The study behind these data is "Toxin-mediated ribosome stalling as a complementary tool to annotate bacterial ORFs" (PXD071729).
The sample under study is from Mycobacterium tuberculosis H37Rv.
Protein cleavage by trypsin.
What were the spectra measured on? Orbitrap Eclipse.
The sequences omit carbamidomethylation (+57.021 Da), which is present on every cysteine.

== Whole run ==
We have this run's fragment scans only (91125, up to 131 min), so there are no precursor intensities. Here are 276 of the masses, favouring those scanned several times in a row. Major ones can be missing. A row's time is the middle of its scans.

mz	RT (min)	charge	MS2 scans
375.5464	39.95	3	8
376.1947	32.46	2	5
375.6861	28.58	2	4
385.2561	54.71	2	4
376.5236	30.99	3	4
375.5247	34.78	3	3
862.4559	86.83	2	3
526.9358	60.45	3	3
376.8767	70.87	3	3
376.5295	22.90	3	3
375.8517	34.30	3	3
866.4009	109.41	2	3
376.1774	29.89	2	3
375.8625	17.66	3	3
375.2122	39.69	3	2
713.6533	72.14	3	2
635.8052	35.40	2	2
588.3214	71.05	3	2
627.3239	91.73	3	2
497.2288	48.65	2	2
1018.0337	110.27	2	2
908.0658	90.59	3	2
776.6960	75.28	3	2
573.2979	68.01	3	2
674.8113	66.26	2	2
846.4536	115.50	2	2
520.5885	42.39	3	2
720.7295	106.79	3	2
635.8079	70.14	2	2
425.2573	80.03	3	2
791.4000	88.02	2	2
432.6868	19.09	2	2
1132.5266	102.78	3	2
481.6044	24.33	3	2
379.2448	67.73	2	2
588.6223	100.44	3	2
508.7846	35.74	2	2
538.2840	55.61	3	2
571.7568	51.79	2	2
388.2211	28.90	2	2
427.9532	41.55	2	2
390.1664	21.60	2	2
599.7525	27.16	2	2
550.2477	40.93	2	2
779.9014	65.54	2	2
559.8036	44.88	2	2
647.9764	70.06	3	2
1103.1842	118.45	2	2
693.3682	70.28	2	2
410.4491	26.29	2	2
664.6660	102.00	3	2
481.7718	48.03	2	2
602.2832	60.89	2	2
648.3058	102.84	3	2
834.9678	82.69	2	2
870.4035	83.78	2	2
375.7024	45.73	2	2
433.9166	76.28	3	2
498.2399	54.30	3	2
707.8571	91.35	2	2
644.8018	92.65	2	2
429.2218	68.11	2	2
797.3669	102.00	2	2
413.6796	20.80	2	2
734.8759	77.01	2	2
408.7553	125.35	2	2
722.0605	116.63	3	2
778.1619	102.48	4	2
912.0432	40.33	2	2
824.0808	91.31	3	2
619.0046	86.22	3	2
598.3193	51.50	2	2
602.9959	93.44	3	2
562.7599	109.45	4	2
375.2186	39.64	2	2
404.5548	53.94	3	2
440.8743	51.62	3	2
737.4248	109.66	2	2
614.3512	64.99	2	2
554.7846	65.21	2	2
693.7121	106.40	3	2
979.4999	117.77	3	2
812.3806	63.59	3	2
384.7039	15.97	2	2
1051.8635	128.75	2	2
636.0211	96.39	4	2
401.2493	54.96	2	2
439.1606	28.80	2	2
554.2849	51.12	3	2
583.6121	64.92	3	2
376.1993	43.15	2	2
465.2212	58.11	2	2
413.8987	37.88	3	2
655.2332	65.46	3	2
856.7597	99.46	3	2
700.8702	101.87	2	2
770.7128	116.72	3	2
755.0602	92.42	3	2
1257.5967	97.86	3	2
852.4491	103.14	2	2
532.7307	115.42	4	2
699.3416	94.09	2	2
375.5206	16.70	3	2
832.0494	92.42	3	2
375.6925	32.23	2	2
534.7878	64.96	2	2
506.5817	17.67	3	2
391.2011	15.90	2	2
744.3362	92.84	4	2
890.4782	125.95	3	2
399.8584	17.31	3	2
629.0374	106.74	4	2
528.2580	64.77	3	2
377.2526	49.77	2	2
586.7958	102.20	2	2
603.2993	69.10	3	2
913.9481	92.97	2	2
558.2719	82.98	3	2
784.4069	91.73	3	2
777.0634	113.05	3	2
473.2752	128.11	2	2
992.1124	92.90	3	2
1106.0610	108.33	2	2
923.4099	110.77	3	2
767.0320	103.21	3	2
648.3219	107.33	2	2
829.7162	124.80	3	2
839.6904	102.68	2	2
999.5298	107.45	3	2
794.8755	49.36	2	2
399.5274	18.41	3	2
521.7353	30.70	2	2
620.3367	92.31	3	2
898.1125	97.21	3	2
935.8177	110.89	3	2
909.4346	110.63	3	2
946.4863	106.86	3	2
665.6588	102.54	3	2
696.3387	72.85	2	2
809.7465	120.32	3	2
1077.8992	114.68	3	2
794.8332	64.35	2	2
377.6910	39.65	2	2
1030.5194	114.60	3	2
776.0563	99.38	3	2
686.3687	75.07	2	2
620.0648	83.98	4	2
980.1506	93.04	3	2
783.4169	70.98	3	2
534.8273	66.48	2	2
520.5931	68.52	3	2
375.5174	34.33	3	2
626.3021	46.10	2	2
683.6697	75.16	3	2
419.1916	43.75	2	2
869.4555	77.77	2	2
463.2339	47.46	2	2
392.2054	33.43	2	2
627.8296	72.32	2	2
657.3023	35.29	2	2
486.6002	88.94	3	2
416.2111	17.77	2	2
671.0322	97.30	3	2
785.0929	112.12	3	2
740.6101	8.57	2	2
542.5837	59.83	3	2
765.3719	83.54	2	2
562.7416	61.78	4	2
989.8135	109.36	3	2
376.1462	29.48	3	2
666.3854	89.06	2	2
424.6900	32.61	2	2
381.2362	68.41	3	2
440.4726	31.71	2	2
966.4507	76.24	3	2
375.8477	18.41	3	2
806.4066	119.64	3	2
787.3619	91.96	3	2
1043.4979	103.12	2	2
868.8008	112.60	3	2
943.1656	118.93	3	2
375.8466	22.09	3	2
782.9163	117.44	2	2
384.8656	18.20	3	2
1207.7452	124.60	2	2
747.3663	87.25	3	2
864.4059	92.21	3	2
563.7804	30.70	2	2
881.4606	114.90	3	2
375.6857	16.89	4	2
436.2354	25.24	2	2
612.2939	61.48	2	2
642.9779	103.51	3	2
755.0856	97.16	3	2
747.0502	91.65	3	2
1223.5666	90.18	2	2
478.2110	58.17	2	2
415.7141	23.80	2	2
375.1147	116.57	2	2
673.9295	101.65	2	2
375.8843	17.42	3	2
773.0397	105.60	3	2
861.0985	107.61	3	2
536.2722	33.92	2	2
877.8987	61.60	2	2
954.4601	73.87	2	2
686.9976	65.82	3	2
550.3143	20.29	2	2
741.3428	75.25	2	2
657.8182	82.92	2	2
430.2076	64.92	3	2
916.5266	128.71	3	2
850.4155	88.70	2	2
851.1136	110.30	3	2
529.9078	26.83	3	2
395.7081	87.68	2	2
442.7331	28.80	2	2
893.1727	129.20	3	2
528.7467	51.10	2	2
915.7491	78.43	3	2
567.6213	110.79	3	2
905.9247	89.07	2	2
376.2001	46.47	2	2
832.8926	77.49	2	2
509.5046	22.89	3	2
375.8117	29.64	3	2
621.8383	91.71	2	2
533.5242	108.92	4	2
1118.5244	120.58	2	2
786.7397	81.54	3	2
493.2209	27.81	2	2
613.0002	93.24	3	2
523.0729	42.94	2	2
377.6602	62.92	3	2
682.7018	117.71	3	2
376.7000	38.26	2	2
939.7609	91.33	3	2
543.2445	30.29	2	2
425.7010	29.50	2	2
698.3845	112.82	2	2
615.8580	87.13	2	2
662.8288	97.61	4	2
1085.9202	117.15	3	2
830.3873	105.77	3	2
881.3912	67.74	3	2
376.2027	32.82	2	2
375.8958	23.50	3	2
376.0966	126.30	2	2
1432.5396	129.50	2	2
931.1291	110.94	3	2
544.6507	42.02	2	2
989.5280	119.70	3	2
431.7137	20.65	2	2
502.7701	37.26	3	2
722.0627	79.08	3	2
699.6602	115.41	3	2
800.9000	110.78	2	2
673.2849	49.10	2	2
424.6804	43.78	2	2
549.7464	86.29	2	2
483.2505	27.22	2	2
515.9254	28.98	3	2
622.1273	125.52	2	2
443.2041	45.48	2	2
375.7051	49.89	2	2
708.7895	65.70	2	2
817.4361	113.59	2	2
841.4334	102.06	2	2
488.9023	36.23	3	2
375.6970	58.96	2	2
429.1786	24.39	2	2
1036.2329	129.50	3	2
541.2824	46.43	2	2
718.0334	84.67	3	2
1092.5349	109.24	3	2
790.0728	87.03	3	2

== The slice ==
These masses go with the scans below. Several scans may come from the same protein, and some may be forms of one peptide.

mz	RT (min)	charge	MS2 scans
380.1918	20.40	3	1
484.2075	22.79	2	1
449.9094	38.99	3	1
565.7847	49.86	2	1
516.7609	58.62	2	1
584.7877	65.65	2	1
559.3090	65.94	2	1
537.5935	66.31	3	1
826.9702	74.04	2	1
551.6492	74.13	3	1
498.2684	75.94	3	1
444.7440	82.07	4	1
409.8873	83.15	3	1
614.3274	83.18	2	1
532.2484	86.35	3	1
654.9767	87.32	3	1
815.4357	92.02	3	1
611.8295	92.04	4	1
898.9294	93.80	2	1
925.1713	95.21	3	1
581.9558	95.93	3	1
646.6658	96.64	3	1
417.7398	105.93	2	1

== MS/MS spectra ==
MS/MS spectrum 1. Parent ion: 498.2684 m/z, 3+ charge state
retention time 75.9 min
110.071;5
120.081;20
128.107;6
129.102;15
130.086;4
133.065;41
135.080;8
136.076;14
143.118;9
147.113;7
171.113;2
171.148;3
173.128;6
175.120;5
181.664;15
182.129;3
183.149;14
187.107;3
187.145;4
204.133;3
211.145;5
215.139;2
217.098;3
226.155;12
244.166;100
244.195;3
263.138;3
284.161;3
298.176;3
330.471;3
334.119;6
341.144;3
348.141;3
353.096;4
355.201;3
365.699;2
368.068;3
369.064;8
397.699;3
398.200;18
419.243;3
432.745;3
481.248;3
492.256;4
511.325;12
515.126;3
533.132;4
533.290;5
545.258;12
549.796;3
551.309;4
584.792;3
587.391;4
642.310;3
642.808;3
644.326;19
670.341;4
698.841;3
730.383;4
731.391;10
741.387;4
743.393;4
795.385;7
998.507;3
Marked peaks: 147.113 [y1 +K], 244.166 [y2 +P], 187.107 [y3²⁺ +E], 545.258 [y5 +GD], 644.326 [y6 +V], 743.393 [y7 +V], 171.113 [b2 +AV], 129.102 [y1-H2O], 130.086 [y1-NH3], 226.155 [y2-H2O], 355.201 [b4-H2O], 143.118 [a2], 136.076 [Y immonium]
Best match: AVTTLTYVVGDEPK
Conf.: 0.99
Close rivals: -

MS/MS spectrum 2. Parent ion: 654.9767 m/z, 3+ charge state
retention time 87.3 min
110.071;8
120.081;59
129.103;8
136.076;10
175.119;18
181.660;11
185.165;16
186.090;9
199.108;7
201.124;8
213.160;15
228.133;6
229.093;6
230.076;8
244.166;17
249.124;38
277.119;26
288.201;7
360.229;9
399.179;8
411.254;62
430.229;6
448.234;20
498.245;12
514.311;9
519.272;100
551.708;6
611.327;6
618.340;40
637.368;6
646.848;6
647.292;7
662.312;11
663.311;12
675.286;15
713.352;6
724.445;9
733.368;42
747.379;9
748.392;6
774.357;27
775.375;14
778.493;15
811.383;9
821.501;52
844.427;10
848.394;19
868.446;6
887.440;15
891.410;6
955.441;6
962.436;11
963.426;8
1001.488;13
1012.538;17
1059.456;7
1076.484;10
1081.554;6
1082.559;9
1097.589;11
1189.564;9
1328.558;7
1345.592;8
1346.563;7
Marked peaks: 175.119 [y1 +R], 288.201 [y2 +L], 448.234 [y3 +C], 519.272 [y4 +A], 618.340 [y5 +V], 733.368 [y6 +D], 848.394 [y7 +D], 962.436 [y8 +N], 1076.484 [y9 +N], 1189.564 [y10 +I], 713.352 [y12²⁺ +HV], 277.119 [b2 +FE], 675.286 [b5 +FNH], 774.357 [b6 +V], 887.440 [b7 +I], 1001.488 [b8 +N], 1345.592 [b11 +NDD], 1059.456 [y9-NH3], 1328.558 [b11-NH3], 249.124 [a2], 647.292 [a5], 185.165 [int(VI-CO)], 213.160 [int(VI)], 228.133 [int(IN)], 229.093 [int(NN)], 230.076 [int(ND)], 399.179 [int(FNH)], 498.245 [int(FNHV)], 110.071 [H immonium], 120.081 [F immonium]
Best match: FEFNHVINNDDVACLR
Conf.: 0.99
Close rivals: -

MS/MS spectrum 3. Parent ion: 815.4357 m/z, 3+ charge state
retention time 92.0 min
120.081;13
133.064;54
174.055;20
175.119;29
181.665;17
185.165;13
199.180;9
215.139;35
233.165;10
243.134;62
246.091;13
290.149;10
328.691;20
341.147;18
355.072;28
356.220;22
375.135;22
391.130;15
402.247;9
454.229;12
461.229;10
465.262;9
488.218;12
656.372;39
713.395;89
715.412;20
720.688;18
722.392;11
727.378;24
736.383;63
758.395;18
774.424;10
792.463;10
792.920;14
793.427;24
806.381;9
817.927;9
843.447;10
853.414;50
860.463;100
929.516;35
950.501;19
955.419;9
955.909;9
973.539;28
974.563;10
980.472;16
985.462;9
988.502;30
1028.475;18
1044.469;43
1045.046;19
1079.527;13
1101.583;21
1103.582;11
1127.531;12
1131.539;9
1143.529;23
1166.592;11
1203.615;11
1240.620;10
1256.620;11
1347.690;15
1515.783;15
Marked peaks: 175.119 [y1 +R], 290.149 [y2 +D], 656.372 [y6], 328.691 [y6²⁺], 713.395 [y7 +G], 860.463 [y8 +F], 973.539 [y9 +I], 1347.690 [y13], 1515.783 [y15 +PA], 758.395 [y15²⁺], 988.502 [y19²⁺], 1045.046 [y20²⁺ +I], 1101.583 [y21²⁺ +I], 243.134 [b2 +LE], 356.220 [b3 +I], 792.463 [b7], 929.516 [b8 +H], 465.262 [b8²⁺], 736.383 [b14²⁺], 792.920 [b15²⁺ +I], 843.447 [y8-NH3], 817.927 [y16-H2O²⁺], 727.378 [b14-H2O²⁺], 215.139 [a2], 461.229 [int(SHVH)], 120.081 [F immonium], 793.427 [b15²⁺+i]
Best match: LEIISHVHPAGSTEIFGPGLVDR
Conf.: 0.99
Close rivals: -

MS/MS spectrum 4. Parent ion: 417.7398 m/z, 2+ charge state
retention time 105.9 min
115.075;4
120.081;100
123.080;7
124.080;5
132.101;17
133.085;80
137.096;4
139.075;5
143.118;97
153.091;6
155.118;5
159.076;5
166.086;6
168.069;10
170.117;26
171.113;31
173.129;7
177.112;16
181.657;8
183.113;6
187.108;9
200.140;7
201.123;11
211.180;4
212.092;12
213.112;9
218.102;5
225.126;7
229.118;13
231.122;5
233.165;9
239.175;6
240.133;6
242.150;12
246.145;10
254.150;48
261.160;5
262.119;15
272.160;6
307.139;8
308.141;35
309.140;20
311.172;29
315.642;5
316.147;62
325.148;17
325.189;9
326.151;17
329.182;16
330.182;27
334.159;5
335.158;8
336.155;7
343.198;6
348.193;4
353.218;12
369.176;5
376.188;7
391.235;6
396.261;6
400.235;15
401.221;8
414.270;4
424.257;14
Marked peaks: 132.101 [y1 +L], 246.145 [y2 +N], 171.113 [b2 +AV], 242.150 [b3 +A], 329.182 [b4 +S], 229.118 [y2-NH3], 376.188 [y3-NH3], 311.172 [b4-H2O], 424.257 [b5-H2O], 143.118 [a2], 254.150 [int(ASL-H2O)], 272.160 [int(ASL)], 330.182 [int(SLF-H2O)], 348.193 [int(SLF)], 120.081 [F immonium]
Best match: AVASLFNL
Conf.: 0.99
Close rivals: -

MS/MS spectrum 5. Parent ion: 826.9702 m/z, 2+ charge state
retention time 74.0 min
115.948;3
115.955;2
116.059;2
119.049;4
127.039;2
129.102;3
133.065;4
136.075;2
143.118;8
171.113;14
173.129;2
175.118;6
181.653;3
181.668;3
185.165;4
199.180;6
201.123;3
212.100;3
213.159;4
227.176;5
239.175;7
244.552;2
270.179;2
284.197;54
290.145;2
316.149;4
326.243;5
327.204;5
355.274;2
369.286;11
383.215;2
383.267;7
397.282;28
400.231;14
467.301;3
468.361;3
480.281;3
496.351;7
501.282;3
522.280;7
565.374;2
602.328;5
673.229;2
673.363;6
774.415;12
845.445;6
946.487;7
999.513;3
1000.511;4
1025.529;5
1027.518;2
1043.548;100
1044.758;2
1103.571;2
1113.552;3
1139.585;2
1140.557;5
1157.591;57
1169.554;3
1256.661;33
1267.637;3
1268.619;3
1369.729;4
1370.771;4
Marked peaks: 175.118 [y1 +R], 400.231 [y4 +PAG], 501.282 [y5 +T], 602.328 [y6 +T], 673.363 [y7 +A], 774.415 [y8 +T], 845.445 [y9 +A], 946.487 [y10 +T], 1043.548 [y11 +P], 522.280 [y11²⁺], 1157.591 [y12 +N], 1256.661 [y13 +V], 1369.729 [y14 +I], 171.113 [b2 +AV], 284.197 [b3 +L], 397.282 [b4 +I], 496.351 [b5 +V], 1025.529 [y11-H2O], 1139.585 [y12-H2O], 1140.557 [y12-NH3], 143.118 [a2], 369.286 [a4], 185.165 [int(VL-CO)], 199.180 [int(LI-CO)], 213.159 [int(VL)], 227.176 [int(LI)], 326.243 [int(VLI)], 327.204 [int(IVN)]
Best match: AVLIVNPTATATTPAGR
Conf.: 0.99
Close rivals: -

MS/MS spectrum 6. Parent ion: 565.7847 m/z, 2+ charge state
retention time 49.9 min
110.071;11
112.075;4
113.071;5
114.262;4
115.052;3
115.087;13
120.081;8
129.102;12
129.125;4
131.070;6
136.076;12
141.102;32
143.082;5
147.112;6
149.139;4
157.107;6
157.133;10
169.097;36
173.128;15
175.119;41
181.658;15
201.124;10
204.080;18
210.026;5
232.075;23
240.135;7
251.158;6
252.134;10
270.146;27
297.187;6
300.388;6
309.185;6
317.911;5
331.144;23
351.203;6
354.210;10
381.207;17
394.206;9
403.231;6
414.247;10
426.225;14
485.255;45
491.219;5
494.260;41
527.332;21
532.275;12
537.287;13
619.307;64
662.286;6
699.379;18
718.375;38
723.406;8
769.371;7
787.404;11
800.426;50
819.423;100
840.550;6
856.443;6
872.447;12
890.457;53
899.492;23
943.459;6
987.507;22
Marked peaks: 175.119 [y1 +R], 414.247 [y4 +PAA], 527.332 [y5 +L], 699.379 [y7 +GD], 800.426 [y8 +T], 899.492 [y9 +V], 232.075 [b2 +CA], 331.144 [b3 +V], 157.107 [y1-H2O], 204.080 [a2]
Best match: CAVTGDLPAAR
Conf.: 0.99
Close rivals: -
Likely co-fragmented peptide: AAPATVSELDR [z=2] - 143.082 [b2], 240.135 [b3], 403.231 [y3], 532.275 [y4], 619.307 [y5], 718.375 [y6], 819.423 [y7], 890.457 [y8], 987.507 [y9]

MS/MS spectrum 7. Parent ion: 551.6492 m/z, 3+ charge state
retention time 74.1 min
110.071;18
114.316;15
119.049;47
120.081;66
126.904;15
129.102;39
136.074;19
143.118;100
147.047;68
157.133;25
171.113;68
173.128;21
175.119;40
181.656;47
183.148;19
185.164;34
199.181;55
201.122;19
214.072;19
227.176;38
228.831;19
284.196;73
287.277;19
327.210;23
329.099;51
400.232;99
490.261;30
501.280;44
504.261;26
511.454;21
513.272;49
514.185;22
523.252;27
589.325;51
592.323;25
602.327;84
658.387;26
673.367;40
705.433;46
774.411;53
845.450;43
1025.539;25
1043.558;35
Same neutral mass as scan 5, in a different charge state and at about the same time. Shared peaks include scan 5's y1, y4, y5, y6, y7, y8, y9 and y11.
Marked peaks: 175.119 [y1 +R], 400.232 [y4 +PAG], 501.280 [y5 +T], 602.327 [y6 +T], 673.367 [y7 +A], 774.411 [y8 +T], 845.450 [y9 +A], 1043.558 [y11 +PT], 171.113 [b2 +AV], 284.196 [b3 +L], 1025.539 [y11-H2O], 513.272 [y11-H2O²⁺], 143.118 [a2], 199.181 [int(LI-CO)], 227.176 [int(LI)]
Best match: AVLIVNPTATATTPAGR
Conf.: 0.99
Close rivals: -

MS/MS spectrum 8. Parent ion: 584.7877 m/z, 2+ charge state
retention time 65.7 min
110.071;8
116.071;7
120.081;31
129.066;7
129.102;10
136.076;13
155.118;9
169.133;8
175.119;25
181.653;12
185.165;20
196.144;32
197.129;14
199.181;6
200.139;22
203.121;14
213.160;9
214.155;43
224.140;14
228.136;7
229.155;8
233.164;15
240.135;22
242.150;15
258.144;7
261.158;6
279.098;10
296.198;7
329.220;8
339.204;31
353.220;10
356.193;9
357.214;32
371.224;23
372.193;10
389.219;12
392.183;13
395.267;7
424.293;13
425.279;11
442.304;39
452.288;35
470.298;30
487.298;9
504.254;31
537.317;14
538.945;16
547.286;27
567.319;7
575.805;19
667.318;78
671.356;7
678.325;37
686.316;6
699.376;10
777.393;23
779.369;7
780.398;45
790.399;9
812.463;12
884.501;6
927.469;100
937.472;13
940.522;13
Marked peaks: 175.119 [y1 +R], 547.286 [y5], 678.325 [y6 +M], 777.393 [y7 +V], 279.098 [b2 +YD], 392.183 [b3 +I], 136.076 [Y immonium]
Best match: YDIVMPTSSR
Conf.: 0.90
Close rivals: -

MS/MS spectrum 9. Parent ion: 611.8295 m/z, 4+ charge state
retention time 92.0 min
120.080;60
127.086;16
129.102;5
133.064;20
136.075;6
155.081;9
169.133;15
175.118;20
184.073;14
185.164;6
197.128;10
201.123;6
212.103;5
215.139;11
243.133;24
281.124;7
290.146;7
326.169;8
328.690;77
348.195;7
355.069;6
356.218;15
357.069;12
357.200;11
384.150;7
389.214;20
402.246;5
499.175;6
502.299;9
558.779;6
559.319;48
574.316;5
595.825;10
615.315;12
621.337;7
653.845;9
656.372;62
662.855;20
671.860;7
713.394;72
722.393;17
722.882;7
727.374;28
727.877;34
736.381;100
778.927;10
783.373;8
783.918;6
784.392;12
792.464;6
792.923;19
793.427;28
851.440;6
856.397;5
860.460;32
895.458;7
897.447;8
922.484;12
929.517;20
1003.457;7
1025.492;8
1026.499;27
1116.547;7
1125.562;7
Same neutral mass as scan 3, in a different charge state and at about the same time. Recurring here: scan 3's b14²⁺, b15²⁺, y1, y2, y6, y6²⁺, y7 and y8.
Marked peaks: 175.118 [y1 +R], 290.146 [y2 +D], 389.214 [y3 +V], 502.299 [y4 +L], 559.319 [y5 +G], 656.372 [y6 +P], 328.690 [y6²⁺], 713.394 [y7 +G], 357.200 [y7²⁺], 860.460 [y8 +F], 243.133 [b2 +LE], 356.218 [b3 +I], 792.464 [b7], 929.517 [b8 +H], 621.337 [b12²⁺], 671.860 [b13²⁺ +T], 736.381 [b14²⁺ +E], 792.923 [b15²⁺ +I], 348.195 [y7-H2O²⁺], 662.855 [b13-H2O²⁺], 727.374 [b14-H2O²⁺], 783.918 [b15-H2O²⁺], 215.139 [a2], 127.086 [int(GP-CO)], 155.081 [int(GP)], 201.123 [int(IS)], 212.103 [int(GPG)], 120.080 [F immonium], 727.877 [b14-H2O²⁺+i], 793.427 [b15²⁺+i]
Best match: LEIISHVHPAGSTEIFGPGLVDR
Conf.: 0.99
Close rivals: -

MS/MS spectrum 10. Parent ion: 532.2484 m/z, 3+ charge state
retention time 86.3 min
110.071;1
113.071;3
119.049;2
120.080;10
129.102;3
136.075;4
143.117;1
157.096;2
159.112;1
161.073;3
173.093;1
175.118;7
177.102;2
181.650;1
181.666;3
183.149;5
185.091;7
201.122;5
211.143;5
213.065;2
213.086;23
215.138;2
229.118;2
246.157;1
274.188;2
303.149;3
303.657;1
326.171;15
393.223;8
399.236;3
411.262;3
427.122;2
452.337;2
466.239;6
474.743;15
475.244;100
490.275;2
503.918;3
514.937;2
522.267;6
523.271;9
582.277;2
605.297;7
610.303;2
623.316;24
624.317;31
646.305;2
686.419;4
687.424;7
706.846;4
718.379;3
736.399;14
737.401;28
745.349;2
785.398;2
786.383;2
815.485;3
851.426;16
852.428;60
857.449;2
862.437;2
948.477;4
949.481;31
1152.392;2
Marked peaks: 175.118 [y1 +R], 246.157 [y2 +A], 393.223 [y3 +F], 490.275 [y4 +P], 785.398 [y7 +GTH], 582.277 [y10²⁺ +FCA], 610.303 [y5-NH3], 161.073 [a2], 110.071 [H immonium], 120.080 [F immonium]
Best match: GMELFCAGTHPFAR via the M+1 peak
Conf.: 0.65
Close rivals: -

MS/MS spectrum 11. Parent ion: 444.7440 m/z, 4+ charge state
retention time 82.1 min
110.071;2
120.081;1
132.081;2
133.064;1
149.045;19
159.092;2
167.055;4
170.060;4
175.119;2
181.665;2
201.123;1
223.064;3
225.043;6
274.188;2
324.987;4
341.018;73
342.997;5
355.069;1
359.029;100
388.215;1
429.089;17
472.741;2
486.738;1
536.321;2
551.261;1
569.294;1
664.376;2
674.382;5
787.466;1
Marked peaks: 175.119 [y1 +R], 274.188 [y2 +V], 674.382 [y6], 787.466 [y7 +L], 486.738 [b8-NH3²⁺], 110.071 [H immonium], 159.092 [W immonium]
Best match: WDIRPSPHLGTLEVR
Conf.: 0.90
Close rivals: -

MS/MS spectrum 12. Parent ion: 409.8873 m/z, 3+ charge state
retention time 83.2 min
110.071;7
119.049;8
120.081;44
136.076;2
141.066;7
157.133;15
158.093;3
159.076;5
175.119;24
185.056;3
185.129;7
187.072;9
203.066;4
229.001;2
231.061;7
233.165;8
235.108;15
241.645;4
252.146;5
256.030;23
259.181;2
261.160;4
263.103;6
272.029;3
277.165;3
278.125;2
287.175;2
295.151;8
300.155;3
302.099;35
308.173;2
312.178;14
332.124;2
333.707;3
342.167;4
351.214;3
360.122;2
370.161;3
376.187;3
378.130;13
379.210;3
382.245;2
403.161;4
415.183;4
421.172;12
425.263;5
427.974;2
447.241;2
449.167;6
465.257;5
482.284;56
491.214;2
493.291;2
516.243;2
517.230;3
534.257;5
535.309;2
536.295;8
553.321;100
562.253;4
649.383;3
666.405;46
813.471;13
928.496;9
Marked peaks: 175.119 [y1 +R], 312.178 [y2 +H], 425.263 [y3 +L], 482.284 [y4 +G], 241.645 [y4²⁺], 553.321 [y5 +A], 277.165 [y5²⁺], 666.405 [y6 +L], 333.707 [y6²⁺], 813.471 [y7 +F], 928.496 [y8 +D], 185.129 [b2 +IA], 300.155 [b3 +D], 415.183 [b4 +D], 562.253 [b5 +F], 158.093 [y1-NH3], 295.151 [y2-NH3], 465.257 [y4-NH3], 536.295 [y5-NH3], 649.383 [y6-NH3], 157.133 [a2], 534.257 [a5], 159.076 [int(AD-CO)], 187.072 [int(AD)], 203.066 [int(DD-CO)], 231.061 [int(DD)], 233.165 [int(FL-CO)], 235.108 [int(DF-CO)], 261.160 [int(FL)], 263.103 [int(DF)], 302.099 [int(ADD)], 308.173 [int(GLH)], 376.187 [int(DFL)], 378.130 [int(DDF)], 379.210 [int(AGLH)], 449.167 [int(ADDF)], 491.214 [int(DDFL)], 110.071 [H immonium], 120.081 [F immonium]
Best match: IADDFLAGLHR
Conf.: 0.99
Close rivals: -

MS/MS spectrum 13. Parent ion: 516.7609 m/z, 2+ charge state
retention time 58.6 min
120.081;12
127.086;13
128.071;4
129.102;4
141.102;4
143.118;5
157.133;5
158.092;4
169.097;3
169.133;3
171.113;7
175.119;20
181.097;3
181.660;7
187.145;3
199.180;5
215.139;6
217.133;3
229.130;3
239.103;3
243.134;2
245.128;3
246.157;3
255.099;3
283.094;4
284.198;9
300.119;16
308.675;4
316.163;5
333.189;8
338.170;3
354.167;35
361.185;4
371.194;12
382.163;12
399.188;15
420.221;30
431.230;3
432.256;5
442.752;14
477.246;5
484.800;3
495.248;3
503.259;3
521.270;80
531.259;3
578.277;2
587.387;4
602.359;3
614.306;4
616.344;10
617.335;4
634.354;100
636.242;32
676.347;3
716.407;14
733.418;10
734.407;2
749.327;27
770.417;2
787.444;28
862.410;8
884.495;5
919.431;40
Marked peaks: 175.119 [y1 +R], 361.185 [y3 +GE], 636.242 [y5 +DC], 749.327 [y6 +I], 862.410 [y7 +L], 919.431 [y8 +G], 171.113 [b2 +IG], 284.198 [b3 +L], 158.092 [y1-NH3], 143.118 [a2]
Best match: IGLIDCGER
Conf.: 0.99
Close rivals: -
Likely co-fragmented peptide: FPANTNLVR [z=2] - 245.128 [b2], 531.259 [b5], 602.359 [y5], 716.407 [y6], 787.444 [y7], 884.495 [y8]

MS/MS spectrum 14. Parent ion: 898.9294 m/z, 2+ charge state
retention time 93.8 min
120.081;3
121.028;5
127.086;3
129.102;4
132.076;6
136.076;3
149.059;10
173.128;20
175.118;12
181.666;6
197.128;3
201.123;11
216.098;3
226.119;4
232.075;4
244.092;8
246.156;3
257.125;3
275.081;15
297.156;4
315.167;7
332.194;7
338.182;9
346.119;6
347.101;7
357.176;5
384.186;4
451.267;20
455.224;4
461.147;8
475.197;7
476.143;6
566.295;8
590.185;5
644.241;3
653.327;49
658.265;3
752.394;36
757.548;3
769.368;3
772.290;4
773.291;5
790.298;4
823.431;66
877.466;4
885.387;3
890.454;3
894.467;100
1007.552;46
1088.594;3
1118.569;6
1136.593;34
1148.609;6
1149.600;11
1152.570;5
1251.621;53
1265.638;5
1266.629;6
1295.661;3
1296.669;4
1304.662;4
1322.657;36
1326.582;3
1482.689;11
Marked peaks: 175.118 [y1 +R], 338.182 [y2 +Y], 451.267 [y3 +I], 566.295 [y4 +D], 653.327 [y5 +S], 752.394 [y6 +V], 823.431 [y7 +A], 894.467 [y8 +A], 1007.552 [y9 +L], 1136.593 [y10 +E], 1251.621 [y11 +D], 1322.657 [y12 +A], 1482.689 [y13 +C], 201.123 [b2 +SL], 315.167 [b3 +N], 475.197 [b4 +C], 790.298 [b7 +ADE], 297.156 [b3-H2O], 772.290 [b7-H2O], 173.128 [a2], 232.075 [int(CA)], 275.081 [int(NC)], 346.119 [int(NCA)], 347.101 [int(CAD)], 461.147 [int(NCAD)], 476.143 [int(CADE)], 136.076 [Y immonium]
Best match: SLNCADELAAVSDIYR
Conf.: 0.99
Close rivals: -

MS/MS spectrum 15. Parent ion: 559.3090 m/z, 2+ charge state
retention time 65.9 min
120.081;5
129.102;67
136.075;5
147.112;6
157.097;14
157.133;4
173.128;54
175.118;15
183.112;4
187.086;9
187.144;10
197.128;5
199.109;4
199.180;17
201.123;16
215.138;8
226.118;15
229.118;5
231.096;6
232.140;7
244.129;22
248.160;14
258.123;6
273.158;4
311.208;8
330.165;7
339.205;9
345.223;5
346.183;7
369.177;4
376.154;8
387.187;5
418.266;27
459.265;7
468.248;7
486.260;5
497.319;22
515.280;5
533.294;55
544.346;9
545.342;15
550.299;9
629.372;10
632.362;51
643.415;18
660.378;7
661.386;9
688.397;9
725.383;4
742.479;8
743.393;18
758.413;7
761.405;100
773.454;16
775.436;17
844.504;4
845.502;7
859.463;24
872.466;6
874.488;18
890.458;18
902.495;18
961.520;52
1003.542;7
Marked peaks: 175.118 [y1 +R], 533.294 [y4 +TAW], 632.362 [y5 +V], 874.488 [y8 +GGK], 244.129 [b2 +DK], 486.260 [b5 +GGK], 515.280 [y4-H2O], 226.118 [b2-H2O], 468.248 [b5-H2O], 273.158 [a3], 550.299 [prec-H2O²⁺]
Best match: DKGGKVTAWR
Conf.: 0.40
Close rivals: DKILTAEEAK (0.10)
Likely co-fragmented peptide: AWTEAVIGNR [z=2] - 258.123 [b2], 346.183 [y3], 459.265 [y4], 629.372 [y6], 758.413 [y7], 859.463 [y8]

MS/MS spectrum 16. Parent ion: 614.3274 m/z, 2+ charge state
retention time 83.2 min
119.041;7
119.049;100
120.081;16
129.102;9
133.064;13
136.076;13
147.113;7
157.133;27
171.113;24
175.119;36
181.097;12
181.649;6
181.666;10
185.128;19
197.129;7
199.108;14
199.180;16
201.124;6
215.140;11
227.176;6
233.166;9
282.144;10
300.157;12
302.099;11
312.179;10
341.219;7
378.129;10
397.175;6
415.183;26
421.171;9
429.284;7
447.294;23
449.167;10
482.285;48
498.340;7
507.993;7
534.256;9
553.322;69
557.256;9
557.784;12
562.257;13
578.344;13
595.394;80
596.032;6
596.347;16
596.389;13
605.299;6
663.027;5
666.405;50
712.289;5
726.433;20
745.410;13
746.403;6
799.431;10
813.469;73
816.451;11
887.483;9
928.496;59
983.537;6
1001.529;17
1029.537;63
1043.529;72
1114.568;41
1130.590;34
Same neutral mass as scan 12, in a different charge state and at about the same time. Recurring here: that scan's b5, y1, y2, y4, y5, y6, y7 and y8.
Marked peaks: 175.119 [y1 +R], 312.179 [y2 +H], 482.285 [y4 +GL], 553.322 [y5 +A], 666.405 [y6 +L], 813.469 [y7 +F], 928.496 [y8 +D], 1043.529 [y9 +D], 1114.568 [y10 +A], 557.784 [y10²⁺], 185.128 [b2 +IA], 300.157 [b3 +D], 415.183 [b4 +D], 562.257 [b5 +F], 282.144 [b3-H2O], 397.175 [b4-H2O], 157.133 [a2], 534.256 [a5], 171.113 [int(GL)], 302.099 [int(ADD)], 378.129 [int(DDF)], 449.167 [int(ADDF)], 120.081 [F immonium]
Best match: IADDFLAGLHR
Conf.: 0.99
Close rivals: -

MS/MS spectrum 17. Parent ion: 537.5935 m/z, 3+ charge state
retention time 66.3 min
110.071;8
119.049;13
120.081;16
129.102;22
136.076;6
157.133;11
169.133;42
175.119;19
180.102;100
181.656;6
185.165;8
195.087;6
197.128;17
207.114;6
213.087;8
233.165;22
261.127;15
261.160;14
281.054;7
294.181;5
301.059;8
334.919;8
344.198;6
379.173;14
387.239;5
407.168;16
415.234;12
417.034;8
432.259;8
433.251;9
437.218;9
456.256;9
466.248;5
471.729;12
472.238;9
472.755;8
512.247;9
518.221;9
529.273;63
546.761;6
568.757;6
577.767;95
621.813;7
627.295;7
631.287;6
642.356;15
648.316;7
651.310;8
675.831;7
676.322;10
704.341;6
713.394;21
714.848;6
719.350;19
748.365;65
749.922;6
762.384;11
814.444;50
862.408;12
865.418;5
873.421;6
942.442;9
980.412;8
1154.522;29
Marked peaks: 175.119 [y1 +R], 437.218 [y3 +FD], 651.310 [y5 +DV], 748.365 [y6 +P], 942.442 [y8 +GH], 471.729 [y8²⁺], 1154.522 [y10 +PD], 577.767 [y10²⁺], 627.295 [y11²⁺ +V], 675.831 [y12²⁺ +P], 261.127 [b2 +LM[Oxidation]], 568.757 [y10-H2O²⁺], 197.128 [b2-CH4SO], 294.181 [b3-CH4SO], 407.168 [int(PDGH)], 110.071 [H immonium], 120.081 [F immonium]
Best match: LM[Oxidation]PVPDGHPDVFDR
Conf.: 0.99
Close rivals: -

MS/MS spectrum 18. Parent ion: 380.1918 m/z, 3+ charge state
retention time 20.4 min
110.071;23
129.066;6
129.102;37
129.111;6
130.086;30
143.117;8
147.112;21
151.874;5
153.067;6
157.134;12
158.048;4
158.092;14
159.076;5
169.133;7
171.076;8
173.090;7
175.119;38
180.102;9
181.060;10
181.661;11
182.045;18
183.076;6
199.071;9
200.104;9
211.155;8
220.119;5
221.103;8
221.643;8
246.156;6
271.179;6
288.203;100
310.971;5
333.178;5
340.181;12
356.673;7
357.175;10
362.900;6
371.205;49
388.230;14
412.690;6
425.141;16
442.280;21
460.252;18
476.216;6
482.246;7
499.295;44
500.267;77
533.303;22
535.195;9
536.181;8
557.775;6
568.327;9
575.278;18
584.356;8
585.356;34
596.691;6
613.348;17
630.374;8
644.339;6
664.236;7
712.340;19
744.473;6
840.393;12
Marked peaks: 175.119 [y1 +R], 288.203 [y2 +L], 460.252 [y4 +GD], 575.278 [y5 +D], 712.340 [y6 +H], 356.673 [y6²⁺], 840.393 [y7 +Q], 158.092 [y1-NH3], 476.216 [y8-NH3²⁺], 143.117 [a2], 271.179 [a3], 425.141 [int(HDGD)], 110.071 [H immonium]
Best match: VAQQHDGDLR
Conf.: 0.99
Close rivals: -

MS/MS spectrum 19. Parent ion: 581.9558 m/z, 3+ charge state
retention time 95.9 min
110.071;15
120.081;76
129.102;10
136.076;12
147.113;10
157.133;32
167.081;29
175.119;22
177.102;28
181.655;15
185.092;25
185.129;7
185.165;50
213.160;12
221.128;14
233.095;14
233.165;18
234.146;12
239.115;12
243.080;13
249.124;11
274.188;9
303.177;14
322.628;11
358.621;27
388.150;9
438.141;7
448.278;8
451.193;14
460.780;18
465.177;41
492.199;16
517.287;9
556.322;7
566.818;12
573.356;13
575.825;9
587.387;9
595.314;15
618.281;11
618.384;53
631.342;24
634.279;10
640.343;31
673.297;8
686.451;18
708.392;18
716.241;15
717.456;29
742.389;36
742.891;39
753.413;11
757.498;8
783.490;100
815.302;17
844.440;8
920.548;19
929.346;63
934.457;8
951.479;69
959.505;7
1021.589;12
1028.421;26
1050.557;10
Marked peaks: 175.119 [y1 +R], 274.188 [y2 +V], 573.356 [y4 +WI], 783.490 [y6 +PL], 920.548 [y7 +H], 460.780 [y7²⁺], 1021.589 [y8 +T], 575.825 [y9²⁺ +E], 640.343 [y10²⁺ +E], 742.389 [y12²⁺ +GF], 465.177 [b4], 556.322 [y4-NH3], 566.818 [y9-H2O²⁺], 631.342 [y10-H2O²⁺], 243.080 [b2-H2O], 233.095 [a2], 110.071 [H immonium], 120.081 [F immonium], 742.891 [y12²⁺+i]
Best match: EMGFEETHPLWIVR
Conf.: 0.99
Close rivals: -

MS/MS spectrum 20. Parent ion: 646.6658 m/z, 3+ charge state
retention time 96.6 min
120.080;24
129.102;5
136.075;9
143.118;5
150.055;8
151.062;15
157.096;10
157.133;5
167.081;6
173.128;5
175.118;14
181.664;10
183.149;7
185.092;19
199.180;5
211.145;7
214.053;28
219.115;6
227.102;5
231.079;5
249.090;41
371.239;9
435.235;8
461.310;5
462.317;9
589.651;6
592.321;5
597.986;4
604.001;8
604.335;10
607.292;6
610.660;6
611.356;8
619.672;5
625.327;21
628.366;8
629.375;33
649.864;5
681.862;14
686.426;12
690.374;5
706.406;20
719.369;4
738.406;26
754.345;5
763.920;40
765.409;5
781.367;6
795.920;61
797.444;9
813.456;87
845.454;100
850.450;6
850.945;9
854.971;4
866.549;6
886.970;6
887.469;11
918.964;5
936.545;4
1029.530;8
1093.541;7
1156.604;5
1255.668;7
Marked peaks: 175.118 [y1 +R], 435.235 [y3 +M[Oxidation]L], 607.292 [y5 +GD], 754.345 [y6 +F], 1093.541 [y9 +PIE], 625.327 [y10²⁺ +R], 681.862 [y11²⁺ +I], 738.406 [y12²⁺ +L], 795.920 [y13²⁺ +D], 918.964 [y15²⁺ +M[Oxidation]V], 249.090 [b2 +TM[Oxidation]], 845.454 [b7], 371.239 [y3-CH4SO], 1029.530 [y9-CH4SO], 649.864 [y11-CH4SO²⁺], 706.406 [y12-CH4SO²⁺], 763.920 [y13-CH4SO²⁺], 886.970 [y15-CH4SO²⁺], 185.092 [b2-CH4SO], 231.079 [b2-H2O], 120.080 [F immonium], 887.469 [y15-CH4SO²⁺+i]
Best match: TM[Oxidation]VDLIRPIEFGDM[Oxidation]LR
Conf.: 0.99
Close rivals: -

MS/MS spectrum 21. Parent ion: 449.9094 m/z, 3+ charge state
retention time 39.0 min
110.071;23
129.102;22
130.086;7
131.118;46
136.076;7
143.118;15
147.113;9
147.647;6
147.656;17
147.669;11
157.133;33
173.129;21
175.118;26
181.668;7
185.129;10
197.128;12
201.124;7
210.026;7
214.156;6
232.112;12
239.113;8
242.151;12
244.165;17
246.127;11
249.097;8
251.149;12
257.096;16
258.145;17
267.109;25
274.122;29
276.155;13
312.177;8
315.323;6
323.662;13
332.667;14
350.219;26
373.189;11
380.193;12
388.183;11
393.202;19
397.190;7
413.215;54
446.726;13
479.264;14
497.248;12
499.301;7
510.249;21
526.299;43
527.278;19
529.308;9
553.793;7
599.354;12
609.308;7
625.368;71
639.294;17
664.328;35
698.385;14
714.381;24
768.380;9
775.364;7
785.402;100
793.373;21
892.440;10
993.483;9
Marked peaks: 175.118 [y1 +R], 312.177 [y2 +H], 527.278 [y4 +TN], 664.328 [y5 +H], 332.667 [y5²⁺], 793.373 [y6 +E], 397.190 [y6²⁺], 892.440 [y7 +V], 446.726 [y7²⁺], 993.483 [y8 +T], 497.248 [y8²⁺], 553.793 [y9²⁺ +L], 242.151 [b2 +LQ], 510.249 [y4-NH3], 323.662 [y5-H2O²⁺], 775.364 [y6-H2O], 388.183 [y6-H2O²⁺], 609.308 [y10-NH3²⁺], 214.156 [a2], 110.071 [H immonium]
Best match: LQLTVEHTNHR
Conf.: 0.99
Close rivals: -
Likely co-fragmented peptide: LCVLHEK [z=2] - 147.113 [y1], 274.122 [b2], 276.155 [y2], 373.189 [b3], 413.215 [y3], 526.299 [y4], 625.368 [y5], 785.402 [y6]

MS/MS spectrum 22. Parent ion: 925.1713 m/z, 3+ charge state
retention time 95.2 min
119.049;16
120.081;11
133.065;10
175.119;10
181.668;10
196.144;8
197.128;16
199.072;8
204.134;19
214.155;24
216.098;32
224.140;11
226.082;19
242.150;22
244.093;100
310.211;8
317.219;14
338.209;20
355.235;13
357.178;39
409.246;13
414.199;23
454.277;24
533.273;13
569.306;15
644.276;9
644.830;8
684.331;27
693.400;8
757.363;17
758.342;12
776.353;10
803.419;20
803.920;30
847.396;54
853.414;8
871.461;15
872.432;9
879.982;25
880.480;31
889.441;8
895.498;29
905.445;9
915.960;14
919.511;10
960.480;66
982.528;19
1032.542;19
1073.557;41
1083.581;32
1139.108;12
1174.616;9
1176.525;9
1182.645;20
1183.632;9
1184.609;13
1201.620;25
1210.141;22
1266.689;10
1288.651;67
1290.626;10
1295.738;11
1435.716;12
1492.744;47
Marked peaks: 175.119 [y1 +R], 895.498 [y8], 982.528 [y9 +S], 1083.581 [y10 +T], 1182.645 [y11 +V], 1295.738 [y12 +L], 879.982 [y16²⁺], 1032.542 [y19²⁺ +SAF], 1139.108 [y21²⁺ +NV], 1174.616 [y22²⁺ +A], 1210.141 [y23²⁺ +A], 1266.689 [y24²⁺ +I], 242.150 [b2 +QL], 355.235 [b3 +I], 871.461 [y16-NH3²⁺], 1073.557 [y20-NH3²⁺], 1201.620 [y23-NH3²⁺], 224.140 [b2-H2O], 338.209 [b3-NH3], 409.246 [b4-NH3], 693.400 [b7-NH3], 214.155 [a2], 919.511 [prec-NH3³⁺], 120.081 [F immonium], 880.480 [y16²⁺+i]
Best match: QLIAANVSAFPHTQLVTSPANPEIVR
Conf.: 0.90
Close rivals: -
Likely co-fragmented peptide: NEIGFSQLLYDDHIGK [z=2] - 204.134 [y2], 244.093 [b2], 317.219 [y3], 357.178 [b3], 414.199 [b4], 454.277 [y4], 569.306 [y5], 684.331 [y6], 776.353 [b7], 847.396 [y7], 889.441 [b8], 960.480 [y8], 1288.651 [y11], 1435.716 [y12], 1492.744 [y13]

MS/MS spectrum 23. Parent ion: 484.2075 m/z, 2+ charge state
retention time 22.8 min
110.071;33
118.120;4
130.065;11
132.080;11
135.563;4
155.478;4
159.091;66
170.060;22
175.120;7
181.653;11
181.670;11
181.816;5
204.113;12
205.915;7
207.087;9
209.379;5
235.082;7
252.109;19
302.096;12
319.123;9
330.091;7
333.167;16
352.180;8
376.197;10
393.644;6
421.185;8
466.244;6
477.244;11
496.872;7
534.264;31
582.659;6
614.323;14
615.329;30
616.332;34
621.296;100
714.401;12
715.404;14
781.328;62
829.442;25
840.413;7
Marked peaks: 175.120 [y1 +R], 376.197 [y3 +SN], 477.244 [y4 +T], 534.264 [y5 +G], 621.296 [y6 +S], 781.328 [y7 +C], 319.123 [a2], 159.091 [W immonium]
Best match: WCSGTSNR
Conf.: 0.99
Close rivals: -

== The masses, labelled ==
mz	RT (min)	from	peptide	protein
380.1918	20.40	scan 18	VAQQHDGDLR	Rv0433
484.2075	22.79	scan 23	WCSGTSNR	Conserved protein (O53751)
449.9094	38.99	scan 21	LQLTVEHTNHR	Conserved protein (O05848)
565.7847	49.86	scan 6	CAVTGDLPAAR	pmmB
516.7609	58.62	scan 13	IGLIDCGER	Conserved protein (O05848)
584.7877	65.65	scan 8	YDIVMPTSSR	cds1
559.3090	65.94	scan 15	DKGGKVTAWR (only a guess)	Conserved protein (O05848), if the peptide is right
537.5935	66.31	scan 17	LM[Oxidation]PVPDGHPDVFDR	Conserved protein (O53751)
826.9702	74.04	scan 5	AVLIVNPTATATTPAGR	Conserved protein (O05848)
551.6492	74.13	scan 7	AVLIVNPTATATTPAGR	Conserved protein (O05848)
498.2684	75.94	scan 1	AVTTLTYVVGDEPK	Conserved protein (O53751)
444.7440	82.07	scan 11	WDIRPSPHLGTLEVR	Rv0433
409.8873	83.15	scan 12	IADDFLAGLHR	Conserved protein (O53751)
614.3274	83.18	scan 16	IADDFLAGLHR	Conserved protein (O53751)
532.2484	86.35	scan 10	GMELFCAGTHPFAR via the M+1 peak (uncertain)	Rv0433, if the peptide is right
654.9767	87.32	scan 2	FEFNHVINNDDVACLR	Conserved protein (O05848)
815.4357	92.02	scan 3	LEIISHVHPAGSTEIFGPGLVDR	Conserved protein (O53751)
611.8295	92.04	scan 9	LEIISHVHPAGSTEIFGPGLVDR	Conserved protein (O53751)
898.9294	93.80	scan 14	SLNCADELAAVSDIYR	Rv0433
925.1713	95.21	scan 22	QLIAANVSAFPHTQLVTSPANPEIVR	Secreted protein (O05592)
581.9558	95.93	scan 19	EMGFEETHPLWIVR	Conserved protein (O53751)
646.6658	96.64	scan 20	TM[Oxidation]VDLIRPIEFGDM[Oxidation]LR	Conserved protein (O53751)
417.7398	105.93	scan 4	AVASLFNL	Conserved protein (O53751)

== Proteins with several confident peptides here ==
- Scans 1, 3, 4, 9, 12, 16, 17, 19, 20 and 23: 8 peptides of Conserved protein (Rv0466, O53751). These scans cover residues 7-20, 54-67, 69-84, 88-95, 130-140 and 220-264 of its 264 residues.
- Scans 2, 5, 7, 13 and 21: 4 peptides of Conserved protein (Rv3218, O05848). These scans cover residues 3-19, 30-40, 133-141 and 263-278 of its 321 residues. Scan 15 may belong here too.
- Scans 11, 14 and 18: 3 peptides of Putative glutamate--cysteine ligase 2 (Rv0433, P9WPK9). These scans cover residues 228-242, 329-344 and 355-364 of its 376 residues. Scan 10 may belong here too.